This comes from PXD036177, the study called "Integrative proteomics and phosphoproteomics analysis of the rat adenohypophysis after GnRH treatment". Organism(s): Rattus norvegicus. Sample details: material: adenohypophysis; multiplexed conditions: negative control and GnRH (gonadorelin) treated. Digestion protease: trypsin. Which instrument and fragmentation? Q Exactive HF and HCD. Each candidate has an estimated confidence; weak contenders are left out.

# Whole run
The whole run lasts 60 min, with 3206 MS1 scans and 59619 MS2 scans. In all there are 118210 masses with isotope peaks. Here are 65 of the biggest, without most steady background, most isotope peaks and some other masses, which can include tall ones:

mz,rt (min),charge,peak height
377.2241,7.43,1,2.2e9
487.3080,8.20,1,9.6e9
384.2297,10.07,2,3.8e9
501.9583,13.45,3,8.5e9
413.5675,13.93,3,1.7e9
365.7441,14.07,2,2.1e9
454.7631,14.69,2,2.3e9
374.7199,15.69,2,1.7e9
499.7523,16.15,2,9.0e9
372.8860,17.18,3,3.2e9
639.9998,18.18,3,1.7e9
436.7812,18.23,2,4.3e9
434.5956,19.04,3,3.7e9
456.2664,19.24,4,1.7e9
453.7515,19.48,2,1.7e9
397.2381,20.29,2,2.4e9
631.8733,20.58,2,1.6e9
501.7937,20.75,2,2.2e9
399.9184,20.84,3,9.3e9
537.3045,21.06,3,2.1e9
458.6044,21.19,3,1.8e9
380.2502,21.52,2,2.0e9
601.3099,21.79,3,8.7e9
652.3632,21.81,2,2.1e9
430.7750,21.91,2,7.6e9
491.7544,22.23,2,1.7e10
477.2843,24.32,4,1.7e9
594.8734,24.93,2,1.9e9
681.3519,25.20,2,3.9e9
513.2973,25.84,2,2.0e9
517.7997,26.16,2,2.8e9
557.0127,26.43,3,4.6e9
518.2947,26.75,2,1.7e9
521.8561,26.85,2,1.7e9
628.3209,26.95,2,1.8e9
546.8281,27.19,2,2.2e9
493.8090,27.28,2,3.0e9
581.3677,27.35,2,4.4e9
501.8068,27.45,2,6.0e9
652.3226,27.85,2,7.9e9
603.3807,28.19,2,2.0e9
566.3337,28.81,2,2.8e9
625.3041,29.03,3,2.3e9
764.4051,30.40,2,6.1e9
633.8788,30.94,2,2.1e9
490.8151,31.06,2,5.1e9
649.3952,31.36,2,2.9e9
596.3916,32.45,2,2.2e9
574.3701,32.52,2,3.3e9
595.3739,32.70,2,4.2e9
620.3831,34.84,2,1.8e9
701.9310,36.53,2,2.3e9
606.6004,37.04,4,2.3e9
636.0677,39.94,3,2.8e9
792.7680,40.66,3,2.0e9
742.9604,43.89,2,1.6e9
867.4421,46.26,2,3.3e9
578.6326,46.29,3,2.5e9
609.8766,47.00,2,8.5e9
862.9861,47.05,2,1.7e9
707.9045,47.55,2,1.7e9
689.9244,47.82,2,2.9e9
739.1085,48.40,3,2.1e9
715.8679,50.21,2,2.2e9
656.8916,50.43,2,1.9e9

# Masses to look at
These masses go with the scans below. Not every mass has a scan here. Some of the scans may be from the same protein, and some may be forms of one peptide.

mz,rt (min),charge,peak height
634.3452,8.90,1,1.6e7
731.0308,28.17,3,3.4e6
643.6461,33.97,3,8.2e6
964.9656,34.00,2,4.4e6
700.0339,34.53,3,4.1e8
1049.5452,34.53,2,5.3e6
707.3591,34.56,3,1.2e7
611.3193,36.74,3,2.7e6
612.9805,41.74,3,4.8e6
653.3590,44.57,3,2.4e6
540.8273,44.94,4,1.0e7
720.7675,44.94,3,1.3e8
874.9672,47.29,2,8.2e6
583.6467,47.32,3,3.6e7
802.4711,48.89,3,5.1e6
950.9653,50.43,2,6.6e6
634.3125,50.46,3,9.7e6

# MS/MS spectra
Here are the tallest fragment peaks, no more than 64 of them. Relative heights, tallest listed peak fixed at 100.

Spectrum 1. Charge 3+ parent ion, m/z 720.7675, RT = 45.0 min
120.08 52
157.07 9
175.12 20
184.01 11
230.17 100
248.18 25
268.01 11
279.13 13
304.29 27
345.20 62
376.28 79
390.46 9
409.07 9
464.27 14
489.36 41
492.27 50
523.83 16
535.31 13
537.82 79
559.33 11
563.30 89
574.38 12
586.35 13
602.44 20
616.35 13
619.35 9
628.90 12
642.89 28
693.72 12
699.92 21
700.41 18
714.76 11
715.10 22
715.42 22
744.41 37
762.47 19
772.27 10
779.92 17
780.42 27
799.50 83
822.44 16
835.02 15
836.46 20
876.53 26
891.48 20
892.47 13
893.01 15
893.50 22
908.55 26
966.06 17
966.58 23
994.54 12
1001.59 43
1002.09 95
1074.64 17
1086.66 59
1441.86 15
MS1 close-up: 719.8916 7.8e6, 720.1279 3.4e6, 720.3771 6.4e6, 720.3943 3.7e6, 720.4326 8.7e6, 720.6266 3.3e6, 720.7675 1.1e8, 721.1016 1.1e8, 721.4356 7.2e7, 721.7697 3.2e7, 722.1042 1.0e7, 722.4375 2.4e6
Proposed peptides:
#1 [+229.1629]-DFAPGK[+229.1629]PLNC[+57.0215]IIK[+229.1629] - firm
Assignments: imm. F = 120.08, whole tag = 230.17, b1 = 345.20, y1 = 376.28, a2 = 464.27, y2 = 489.36, b2 = 492.27, a3 = 535.31, b6^2+ = 537.82, b3 = 563.30, b7^2+ = 586.35, y3 = 602.44, b8^2+ = 642.89, b9^2+ = 699.92, prec-H2O^3+ = 714.76, prec-NH3^3+ = 715.10, y4 = 762.47, b10^2+ = 779.92, b10^2+ isotope = 780.42, y10^2+ = 799.50, y11^2+ = 835.02, b11^2+ = 836.46, y5 = 876.53, b12^2+ = 893.01, y12^2+ = 908.55, b6 = 1074.64, y7 = 1086.66

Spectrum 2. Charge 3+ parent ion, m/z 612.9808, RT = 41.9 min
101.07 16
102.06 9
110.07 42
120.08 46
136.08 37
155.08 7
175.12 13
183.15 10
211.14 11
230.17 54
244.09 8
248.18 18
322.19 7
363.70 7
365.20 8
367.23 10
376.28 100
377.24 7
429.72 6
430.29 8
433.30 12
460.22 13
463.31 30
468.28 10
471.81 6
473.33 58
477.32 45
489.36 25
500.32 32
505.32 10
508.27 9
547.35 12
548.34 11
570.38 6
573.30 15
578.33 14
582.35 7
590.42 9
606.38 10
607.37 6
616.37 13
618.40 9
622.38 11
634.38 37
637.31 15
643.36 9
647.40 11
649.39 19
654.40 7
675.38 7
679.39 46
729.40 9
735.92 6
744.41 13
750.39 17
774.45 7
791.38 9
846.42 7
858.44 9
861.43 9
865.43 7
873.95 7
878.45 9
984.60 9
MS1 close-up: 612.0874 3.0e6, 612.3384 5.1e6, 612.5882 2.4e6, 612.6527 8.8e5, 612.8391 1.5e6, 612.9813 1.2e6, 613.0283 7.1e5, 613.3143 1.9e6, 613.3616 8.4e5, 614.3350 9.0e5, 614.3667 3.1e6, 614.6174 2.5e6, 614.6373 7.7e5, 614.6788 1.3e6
Proposed peptides:
#1 [+229.1629]-HTFNETQIEWFR - firm
Assignments: imm. Q = 101.07, imm. E = 102.06, imm. H = 110.07, imm. F = 120.08, y1 = 175.12, whole tag = 230.17, y2 = 322.19, b4^2+ = 365.20, b1 = 367.23, b5^2+ = 429.72, b2 = 468.28, y3 = 508.27, y4 = 637.31, b4 = 729.40, y5 = 750.39, b5 = 858.44, y6-NH3 = 861.43, y6 = 878.45

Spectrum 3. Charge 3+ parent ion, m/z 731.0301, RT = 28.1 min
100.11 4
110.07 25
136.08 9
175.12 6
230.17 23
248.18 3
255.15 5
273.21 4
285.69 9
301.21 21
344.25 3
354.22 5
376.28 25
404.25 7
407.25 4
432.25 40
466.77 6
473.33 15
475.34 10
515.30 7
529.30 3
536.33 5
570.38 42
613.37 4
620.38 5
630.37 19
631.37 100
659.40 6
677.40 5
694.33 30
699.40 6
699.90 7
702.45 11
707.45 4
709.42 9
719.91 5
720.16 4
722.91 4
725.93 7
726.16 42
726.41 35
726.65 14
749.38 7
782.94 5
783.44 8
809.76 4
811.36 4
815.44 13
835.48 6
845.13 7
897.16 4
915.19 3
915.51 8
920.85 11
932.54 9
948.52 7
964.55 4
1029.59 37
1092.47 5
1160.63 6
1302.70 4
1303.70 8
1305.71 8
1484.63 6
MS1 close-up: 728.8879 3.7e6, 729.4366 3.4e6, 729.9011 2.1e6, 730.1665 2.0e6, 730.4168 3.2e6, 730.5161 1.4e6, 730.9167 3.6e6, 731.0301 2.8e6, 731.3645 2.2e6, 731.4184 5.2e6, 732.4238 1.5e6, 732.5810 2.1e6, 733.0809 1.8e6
Proposed peptides:
#1 [+229.1629]-SDFDPGQ[+0.9840]DTYQHPPK[+229.1629] - fair
Assignments: imm. H = 110.07, imm. Y = 136.08, whole tag = 230.17, y3^2+ = 285.69, y4^2+ = 354.22, y1 = 376.28, y2 = 473.33, y3 = 570.38, b4 = 694.33, y11^2+ = 749.38, b12^2+ = 811.36, b8 = 1092.47, b11 = 1484.63

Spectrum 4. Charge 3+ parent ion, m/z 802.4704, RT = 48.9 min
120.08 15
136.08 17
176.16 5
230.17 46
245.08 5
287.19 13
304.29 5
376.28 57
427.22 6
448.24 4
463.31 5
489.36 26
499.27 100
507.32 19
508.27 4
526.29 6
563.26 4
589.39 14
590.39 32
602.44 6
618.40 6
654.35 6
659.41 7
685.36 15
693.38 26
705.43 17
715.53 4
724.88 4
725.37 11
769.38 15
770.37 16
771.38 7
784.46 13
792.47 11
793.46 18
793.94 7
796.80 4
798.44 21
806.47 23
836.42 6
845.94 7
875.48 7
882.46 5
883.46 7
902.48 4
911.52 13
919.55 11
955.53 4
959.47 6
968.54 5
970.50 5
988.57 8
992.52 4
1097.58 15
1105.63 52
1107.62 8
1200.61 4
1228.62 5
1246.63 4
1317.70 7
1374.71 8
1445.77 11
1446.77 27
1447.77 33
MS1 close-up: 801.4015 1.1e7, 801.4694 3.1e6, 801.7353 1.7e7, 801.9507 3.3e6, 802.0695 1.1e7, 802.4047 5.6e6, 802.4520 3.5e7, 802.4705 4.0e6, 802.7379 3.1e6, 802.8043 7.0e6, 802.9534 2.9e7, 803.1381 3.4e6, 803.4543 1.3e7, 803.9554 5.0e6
Proposed peptides:
#1 [+229.1629]-W[+31.9898]DGK[+229.1629]DLEDLQILIK[+229.1629] - tentative
Assignments: whole tag = 230.17, y1 = 376.28, b1 = 448.24, y2 = 489.36, b2 = 563.26, y3 = 602.44, y4 = 715.53, b8^2+ = 725.37, prec-NH3^3+ = 796.80, b10^2+ = 845.94, b11^2+ = 902.48

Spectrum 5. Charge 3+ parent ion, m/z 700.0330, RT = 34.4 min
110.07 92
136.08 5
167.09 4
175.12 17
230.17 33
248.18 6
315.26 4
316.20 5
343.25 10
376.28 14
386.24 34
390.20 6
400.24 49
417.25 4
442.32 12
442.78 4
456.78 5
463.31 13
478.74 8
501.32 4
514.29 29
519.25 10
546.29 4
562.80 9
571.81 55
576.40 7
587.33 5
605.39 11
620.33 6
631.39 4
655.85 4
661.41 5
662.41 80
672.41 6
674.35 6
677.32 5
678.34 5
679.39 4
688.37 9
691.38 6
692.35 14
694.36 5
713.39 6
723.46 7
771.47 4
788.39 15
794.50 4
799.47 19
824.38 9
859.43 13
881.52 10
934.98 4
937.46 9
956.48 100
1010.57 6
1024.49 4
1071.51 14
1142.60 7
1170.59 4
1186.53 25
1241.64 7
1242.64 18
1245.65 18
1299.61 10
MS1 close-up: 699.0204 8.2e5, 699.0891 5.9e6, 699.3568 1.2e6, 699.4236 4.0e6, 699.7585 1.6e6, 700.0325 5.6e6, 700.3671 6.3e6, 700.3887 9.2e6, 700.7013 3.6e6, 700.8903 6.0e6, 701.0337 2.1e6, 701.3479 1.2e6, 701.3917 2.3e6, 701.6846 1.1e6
Proposed peptides:
#1 [+229.1629]-IVYGHLDDPANQEIER - firm
Assignments: imm. H = 110.07, imm. Y = 136.08, y1 = 175.12, whole tag = 230.17, a1 = 315.26, b1 = 343.25, b5^2+ = 400.24, y3 = 417.25, b2 = 442.32, b6^2+ = 456.78, y8^2+ = 478.74, b7^2+ = 514.29, y4 = 546.29, b8-H2O^2+ = 562.80, b8^2+ = 571.81, b3 = 605.39, b9^2+ = 620.33, b10^2+ = 655.85, b4 = 662.41, y5 = 674.35, prec-NH3^3+ = 694.36, a5 = 771.47, y6 = 788.39, b5 = 799.47, y7 = 859.43, y8 = 956.48, y9 = 1071.51, b8 = 1142.60, y10 = 1186.53, y11 = 1299.61
Likely co-fragmented peptide: [+229.1629]-C[+57.0215]ESAFLSK[+229.1629] [z=2] - y1 = 376.28, y2 = 463.31, b2 = 519.25, b4 = 677.32, y4 = 723.46, y5 = 794.50, b5 = 824.38, y7 = 1010.57, b7 = 1024.49

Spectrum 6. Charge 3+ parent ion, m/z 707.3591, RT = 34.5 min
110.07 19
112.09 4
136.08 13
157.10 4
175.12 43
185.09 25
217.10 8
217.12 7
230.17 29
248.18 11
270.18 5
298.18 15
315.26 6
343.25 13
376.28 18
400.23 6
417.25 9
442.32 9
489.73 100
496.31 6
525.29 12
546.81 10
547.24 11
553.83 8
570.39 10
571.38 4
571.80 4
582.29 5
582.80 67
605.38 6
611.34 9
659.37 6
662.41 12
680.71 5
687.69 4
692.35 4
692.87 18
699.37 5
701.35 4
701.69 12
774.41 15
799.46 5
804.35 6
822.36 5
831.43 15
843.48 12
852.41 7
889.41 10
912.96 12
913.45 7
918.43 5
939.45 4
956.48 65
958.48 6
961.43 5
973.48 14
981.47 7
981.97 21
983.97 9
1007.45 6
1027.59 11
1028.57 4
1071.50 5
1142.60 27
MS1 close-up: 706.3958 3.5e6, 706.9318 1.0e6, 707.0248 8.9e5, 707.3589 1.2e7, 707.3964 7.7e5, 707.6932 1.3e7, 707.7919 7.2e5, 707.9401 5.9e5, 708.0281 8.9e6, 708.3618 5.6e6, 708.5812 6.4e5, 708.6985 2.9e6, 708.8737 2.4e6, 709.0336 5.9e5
Relative to scan 5, this peptide measures about 21.98 Da heavier. The peaks in common include scan 5's b2, b3, b4, b5, b5^2+, y1, y3 and y8. Shifted by that mass, divided by the ion's charge: scan 5's b8^2+ to 582.80.
Proposed peptides:
#1 [+229.1629]-IVYGHLDDPANQEIER with a sodium ion in place of a proton (+21.982 Da); the site is not settled - good
Assignments: imm. H = 110.07, imm. R-NH3 = 112.09, imm. Y = 136.08, y1 = 175.12, whole tag = 230.17, a1 = 315.26, b1 = 343.25, b5^2+ = 400.23, y3 = 417.25, b2 = 442.32, y9^2+ = 547.24, b8^2+ = 582.80, b3 = 605.38, b4 = 662.41, prec-H2O^3+ = 701.35, prec-NH3^3+ = 701.69, b5 = 799.46, b13^2+ = 852.41, y15^2+ = 889.41, y8-NH3 = 939.45, y8 = 956.48, b15^2+ = 973.48, b7 = 1027.59

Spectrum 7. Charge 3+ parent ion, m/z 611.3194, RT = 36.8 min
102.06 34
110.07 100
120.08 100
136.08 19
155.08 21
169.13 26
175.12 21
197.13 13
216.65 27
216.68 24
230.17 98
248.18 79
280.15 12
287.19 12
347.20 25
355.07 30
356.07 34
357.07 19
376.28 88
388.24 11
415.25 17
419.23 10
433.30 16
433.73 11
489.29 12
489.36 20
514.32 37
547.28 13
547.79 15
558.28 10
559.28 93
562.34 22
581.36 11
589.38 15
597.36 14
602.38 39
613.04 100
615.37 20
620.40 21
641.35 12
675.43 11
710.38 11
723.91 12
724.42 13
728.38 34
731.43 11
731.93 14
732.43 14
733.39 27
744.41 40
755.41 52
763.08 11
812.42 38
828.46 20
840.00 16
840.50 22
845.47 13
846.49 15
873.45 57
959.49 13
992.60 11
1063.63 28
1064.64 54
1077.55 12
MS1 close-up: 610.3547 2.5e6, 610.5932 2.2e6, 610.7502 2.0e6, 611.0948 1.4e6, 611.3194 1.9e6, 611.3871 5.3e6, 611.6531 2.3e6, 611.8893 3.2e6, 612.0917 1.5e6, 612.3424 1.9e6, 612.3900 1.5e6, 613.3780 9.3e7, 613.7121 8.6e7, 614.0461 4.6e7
Proposed peptides:
#1 [+229.1629]-NAVTQ[+0.9840]EFGPVPDTAR - firm
Assignments: imm. E = 102.06, imm. F = 120.08, y1 = 175.12, whole tag = 230.17, y5^2+ = 280.15, y3 = 347.20, b2 = 415.25, b3 = 514.32, y5 = 559.28, b4-H2O = 597.36, b4 = 615.37, b5 = 744.41, y7 = 755.41, y8 = 812.42, b6 = 873.45, y9 = 959.49, b8 = 1077.55

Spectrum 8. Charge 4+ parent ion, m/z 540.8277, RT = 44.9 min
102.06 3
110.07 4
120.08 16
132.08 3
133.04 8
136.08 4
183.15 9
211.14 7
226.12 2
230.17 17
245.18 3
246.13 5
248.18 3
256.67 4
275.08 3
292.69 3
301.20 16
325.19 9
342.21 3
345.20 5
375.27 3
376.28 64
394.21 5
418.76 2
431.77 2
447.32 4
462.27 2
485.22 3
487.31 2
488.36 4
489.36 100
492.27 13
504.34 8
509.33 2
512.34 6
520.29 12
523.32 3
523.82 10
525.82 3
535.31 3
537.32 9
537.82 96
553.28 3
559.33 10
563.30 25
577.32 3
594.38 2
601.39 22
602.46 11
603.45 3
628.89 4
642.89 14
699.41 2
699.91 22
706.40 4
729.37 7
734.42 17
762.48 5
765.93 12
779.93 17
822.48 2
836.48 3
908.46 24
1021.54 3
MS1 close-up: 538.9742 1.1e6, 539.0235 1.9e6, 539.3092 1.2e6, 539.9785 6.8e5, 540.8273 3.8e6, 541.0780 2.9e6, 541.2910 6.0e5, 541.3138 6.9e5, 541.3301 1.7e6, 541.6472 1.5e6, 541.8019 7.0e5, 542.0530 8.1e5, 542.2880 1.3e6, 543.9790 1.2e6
Same neutral mass as scan 1, in a different charge state and at about the same time. The peaks in common include scan 1's b3, b6^2+, b8^2+, b9^2+, b10^2+, y1, y2 and y4.
Proposed peptides:
#1 [+229.1629]-DFAPGK[+229.1629]PLNC[+57.0215]IIK[+229.1629] - firm
Assignments: imm. F = 120.08, imm. C(cam) = 133.04, PL-CO internal = 183.15, PL internal = 211.14, APG internal = 226.12, whole tag = 230.17, y2^2+ = 245.18, NC[+57.0215] internal = 275.08, PLN internal = 325.19, b1 = 345.20, y1 = 376.28, PLNC[+57.0215] internal = 485.22, y2 = 489.36, b2 = 492.27, PGK[+229.1629] internal = 512.34, a3 = 535.31, b6^2+ = 537.82, b3 = 563.30, b8^2+ = 642.89, b9^2+ = 699.91, y4 = 762.48, b10^2+ = 779.93

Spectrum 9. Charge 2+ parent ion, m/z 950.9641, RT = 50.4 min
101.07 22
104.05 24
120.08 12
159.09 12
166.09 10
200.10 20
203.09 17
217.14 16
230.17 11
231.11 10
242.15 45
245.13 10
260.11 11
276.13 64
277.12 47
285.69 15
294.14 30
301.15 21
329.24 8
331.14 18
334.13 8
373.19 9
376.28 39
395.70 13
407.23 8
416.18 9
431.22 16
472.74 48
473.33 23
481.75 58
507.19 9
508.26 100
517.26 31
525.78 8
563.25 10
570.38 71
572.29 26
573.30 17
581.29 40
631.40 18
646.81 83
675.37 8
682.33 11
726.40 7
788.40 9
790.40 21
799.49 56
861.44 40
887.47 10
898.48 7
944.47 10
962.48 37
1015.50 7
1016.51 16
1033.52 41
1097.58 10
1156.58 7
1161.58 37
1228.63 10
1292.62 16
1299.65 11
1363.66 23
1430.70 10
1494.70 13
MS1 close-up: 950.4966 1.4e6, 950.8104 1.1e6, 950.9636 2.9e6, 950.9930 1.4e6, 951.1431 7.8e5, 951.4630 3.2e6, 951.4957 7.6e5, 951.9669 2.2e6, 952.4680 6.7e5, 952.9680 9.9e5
Proposed peptides:
#1 [+229.1629]-VAM[+15.9949]QDATAQMAMLQF - firm
Assignments: imm. Q = 101.07, imm. M = 104.05, imm. F = 120.08, y1 = 166.09, whole tag = 230.17, y2-H2O = 276.13, y2-NH3 = 277.12, y2 = 294.14, TAQ internal = 301.15, b1 = 329.24, AQM internal = 331.14, MAM internal = 334.13, MLQ internal = 373.19, y3 = 407.23, QDAT internal = 416.18, b4 = 675.37, b5-CH4SO = 726.40, b5 = 790.40, b6 = 861.44, b7-CH4SO = 898.48, b7-H2O = 944.47, b7 = 962.48, b8-H2O = 1015.50, b8 = 1033.52, b9-CH4SO = 1097.58, b9 = 1161.58, b10-CH4SO = 1228.63, b10 = 1292.62, b11-CH4SO = 1299.65, b11 = 1363.66, b12-CH4SO = 1430.70, b12 = 1494.70

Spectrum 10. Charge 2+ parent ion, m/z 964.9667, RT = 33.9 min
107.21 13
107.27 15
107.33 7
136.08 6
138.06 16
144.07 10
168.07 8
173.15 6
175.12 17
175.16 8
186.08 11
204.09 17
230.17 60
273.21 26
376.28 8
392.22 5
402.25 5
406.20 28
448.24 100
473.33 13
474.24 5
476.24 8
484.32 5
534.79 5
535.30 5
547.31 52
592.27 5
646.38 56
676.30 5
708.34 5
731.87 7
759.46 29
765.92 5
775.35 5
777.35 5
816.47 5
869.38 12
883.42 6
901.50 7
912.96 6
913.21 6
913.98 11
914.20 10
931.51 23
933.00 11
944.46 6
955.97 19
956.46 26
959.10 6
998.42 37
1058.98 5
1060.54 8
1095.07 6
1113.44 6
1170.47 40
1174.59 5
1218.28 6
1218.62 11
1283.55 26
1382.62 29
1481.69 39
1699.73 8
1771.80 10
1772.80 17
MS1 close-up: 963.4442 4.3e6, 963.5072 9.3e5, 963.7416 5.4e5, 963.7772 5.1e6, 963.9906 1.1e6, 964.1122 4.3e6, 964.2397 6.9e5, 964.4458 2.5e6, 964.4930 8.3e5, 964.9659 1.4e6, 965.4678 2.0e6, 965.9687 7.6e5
Proposed peptides:
#1 [+229.1629]-W[+31.9898]VVIGDENYGEGSSR - good
Assignments: imm. Y = 136.08, y1 = 175.12, whole tag = 230.17, y4 = 406.20, b1 = 448.24, b2 = 547.31, y6 = 592.27, b3 = 646.38, b4 = 759.46, y8 = 869.38, b6 = 931.51, prec-H2O^2+ = 955.97, prec-H2O^2+ isotope = 956.46, y9 = 998.42, y10 = 1113.44, y11 = 1170.47, b8 = 1174.59, y12 = 1283.55, y13 = 1382.62, y14 = 1481.69

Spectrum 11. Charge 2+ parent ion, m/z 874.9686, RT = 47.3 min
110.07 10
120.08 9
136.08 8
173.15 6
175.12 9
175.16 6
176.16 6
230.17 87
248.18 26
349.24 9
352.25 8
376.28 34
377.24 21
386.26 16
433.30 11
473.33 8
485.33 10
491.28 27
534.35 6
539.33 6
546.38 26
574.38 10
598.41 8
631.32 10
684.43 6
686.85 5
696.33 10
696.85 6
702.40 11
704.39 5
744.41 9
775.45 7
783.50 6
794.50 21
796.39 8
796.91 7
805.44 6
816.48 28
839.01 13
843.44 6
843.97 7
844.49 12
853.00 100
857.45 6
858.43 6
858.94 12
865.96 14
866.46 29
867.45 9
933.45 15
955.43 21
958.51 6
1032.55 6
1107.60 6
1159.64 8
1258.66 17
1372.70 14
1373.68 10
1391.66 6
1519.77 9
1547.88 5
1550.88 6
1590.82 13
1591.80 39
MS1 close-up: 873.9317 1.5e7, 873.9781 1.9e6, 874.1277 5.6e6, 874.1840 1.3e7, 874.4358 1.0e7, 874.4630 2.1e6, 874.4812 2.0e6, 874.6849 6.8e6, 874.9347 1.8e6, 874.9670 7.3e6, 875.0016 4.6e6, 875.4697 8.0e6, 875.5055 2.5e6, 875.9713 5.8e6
Proposed peptides:
#1 [+229.1629]-FNPETDFLTGK[+229.1629] with a sodium ion in place of a proton (+21.982 Da) (unlocalised) - good
Assignments: imm. F = 120.08, whole tag = 230.17, a1 = 349.24, y1 = 376.28, b1 = 377.24, y2 = 433.30, b2 = 491.28, y3 = 534.35, y10^2+ = 686.85, y5 = 794.50, prec-H2O^2+ = 865.96, prec-NH3^2+ = 866.46, b6 = 955.43, y7 = 1032.55, y9 = 1258.66, y10 = 1372.70, b10 = 1373.68

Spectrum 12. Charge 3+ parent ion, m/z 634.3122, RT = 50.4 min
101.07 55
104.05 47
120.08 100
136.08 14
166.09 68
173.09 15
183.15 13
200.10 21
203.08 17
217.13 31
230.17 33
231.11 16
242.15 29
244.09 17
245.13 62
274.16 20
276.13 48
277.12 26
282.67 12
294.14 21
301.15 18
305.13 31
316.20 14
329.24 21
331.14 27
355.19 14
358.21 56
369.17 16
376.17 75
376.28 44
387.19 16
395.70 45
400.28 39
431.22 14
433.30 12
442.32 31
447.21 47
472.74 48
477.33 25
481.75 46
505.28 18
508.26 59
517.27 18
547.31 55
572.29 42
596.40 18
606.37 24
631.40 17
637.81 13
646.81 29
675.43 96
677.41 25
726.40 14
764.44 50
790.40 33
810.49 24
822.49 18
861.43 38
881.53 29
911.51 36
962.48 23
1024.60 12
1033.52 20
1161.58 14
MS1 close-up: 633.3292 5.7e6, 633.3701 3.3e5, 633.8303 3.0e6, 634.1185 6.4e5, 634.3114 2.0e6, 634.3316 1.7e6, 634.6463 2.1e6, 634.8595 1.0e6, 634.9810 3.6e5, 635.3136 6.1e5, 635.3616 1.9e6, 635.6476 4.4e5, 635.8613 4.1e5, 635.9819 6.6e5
The same neutral mass as scan 9, at another charge and at about the same time. Shared peaks include scan 9's b1, b5, b6, b7, b8, b9, y1 and y2.
Proposed peptides:
#1 [+229.1629]-VAM[+15.9949]QDATAQMAMLQF - firm
Assignments: imm. Q = 101.07, imm. M = 104.05, imm. F = 120.08, y1 = 166.09, whole tag = 230.17, y2-H2O = 276.13, y2-NH3 = 277.12, y2 = 294.14, TAQ internal = 301.15, b1 = 329.24, AQM internal = 331.14, b2 = 400.28, MAML internal = 447.21, b3 = 547.31, b5-CH4SO = 726.40, b5 = 790.40, b6 = 861.43, b7 = 962.48, b8 = 1033.52, b9 = 1161.58

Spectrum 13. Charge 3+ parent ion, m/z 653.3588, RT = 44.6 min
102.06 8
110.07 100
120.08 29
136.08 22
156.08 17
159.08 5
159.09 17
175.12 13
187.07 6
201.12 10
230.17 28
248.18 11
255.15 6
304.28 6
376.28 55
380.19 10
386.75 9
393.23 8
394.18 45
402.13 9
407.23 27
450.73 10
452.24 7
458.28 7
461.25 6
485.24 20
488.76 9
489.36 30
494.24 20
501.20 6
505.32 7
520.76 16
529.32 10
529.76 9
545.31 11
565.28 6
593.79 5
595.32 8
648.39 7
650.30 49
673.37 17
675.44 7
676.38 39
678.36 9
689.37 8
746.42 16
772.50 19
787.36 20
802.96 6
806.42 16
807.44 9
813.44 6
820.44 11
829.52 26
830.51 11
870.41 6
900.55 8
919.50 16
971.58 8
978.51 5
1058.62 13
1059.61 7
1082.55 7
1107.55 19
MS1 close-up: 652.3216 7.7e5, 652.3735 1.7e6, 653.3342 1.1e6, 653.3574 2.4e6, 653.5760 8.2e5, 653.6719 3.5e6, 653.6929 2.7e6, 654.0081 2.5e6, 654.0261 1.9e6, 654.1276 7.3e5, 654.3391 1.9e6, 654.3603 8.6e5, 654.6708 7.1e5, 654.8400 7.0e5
Proposed peptides:
#1 [+229.1629]-CTTDHISAAGPWLK[+229.1629] - firm
Assignments: imm. H = 110.07, SA internal = 159.08, imm. W = 159.09, IS internal = 201.12, whole tag = 230.17, y1 = 376.28, y4^2+ = 386.75, b5^2+ = 394.18, b6^2+ = 450.73, b7-H2O^2+ = 485.24, y2 = 489.36, b7^2+ = 494.24, b8-H2O^2+ = 520.76, b8^2+ = 529.76, b9^2+ = 565.28, b10^2+ = 593.79, b4 = 650.30, y3 = 675.44, y4 = 772.50, b5 = 787.36, y13^2+ = 813.44, y5 = 829.52, y6 = 900.55, y7 = 971.58, y8 = 1058.62

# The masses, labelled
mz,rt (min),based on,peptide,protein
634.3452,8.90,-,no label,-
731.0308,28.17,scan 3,[+229.1629]-SDFDPGQ[+0.9840]DTYQHPPK[+229.1629] (uncertain),"Aco2, if the peptide is right"
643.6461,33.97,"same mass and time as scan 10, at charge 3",[+229.1629]-W[+31.9898]VVIGDENYGEGSSR,Aco2
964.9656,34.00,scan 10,[+229.1629]-W[+31.9898]VVIGDENYGEGSSR,Aco2
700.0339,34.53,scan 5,[+229.1629]-IVYGHLDDPANQEIER,Aco2
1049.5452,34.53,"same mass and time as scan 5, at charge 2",[+229.1629]-IVYGHLDDPANQEIER,Aco2
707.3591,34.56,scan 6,[+229.1629]-IVYGHLDDPANQEIER with a sodium ion in place of a proton (+21.982 Da); the site is not settled,Aco2
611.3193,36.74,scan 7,[+229.1629]-NAVTQ[+0.9840]EFGPVPDTAR,Aco2
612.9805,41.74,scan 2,[+229.1629]-HTFNETQIEWFR,Aco2
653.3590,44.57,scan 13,[+229.1629]-CTTDHISAAGPWLK[+229.1629],Aco2
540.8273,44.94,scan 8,[+229.1629]-DFAPGK[+229.1629]PLNC[+57.0215]IIK[+229.1629],Aco2
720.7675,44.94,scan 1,[+229.1629]-DFAPGK[+229.1629]PLNC[+57.0215]IIK[+229.1629],Aco2
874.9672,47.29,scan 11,"[+229.1629]-FNPETDFLTGK[+229.1629] plus a sodium ion in place of a proton (+21.982 Da), site not determined",Aco2
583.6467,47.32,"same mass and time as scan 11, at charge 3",[+229.1629]-FNPETDFLTGK[+229.1629] with a sodium ion in place of a proton (+21.982 Da) (unlocalised),Aco2
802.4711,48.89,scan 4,[+229.1629]-W[+31.9898]DGK[+229.1629]DLEDLQILIK[+229.1629] (only a guess),"Aco2, if the peptide is right"
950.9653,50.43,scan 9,[+229.1629]-VAM[+15.9949]QDATAQMAMLQF,Aco2
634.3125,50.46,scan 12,[+229.1629]-VAM[+15.9949]QDATAQMAMLQF,Aco2

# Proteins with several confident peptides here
- Scans 1, 2, 5, 6, 7, 8, 9, 10, 11, 12 and 13: 8 peptides of Aconitate hydratase, mitochondrial (Aco2, Q9ER34). These scans cover residues 69-84, 96-110, 507-517, 592-605, 634-648, 657-671, 731-743 and 756-767 of its 780 residues. Scans 3 and 4 may belong here too.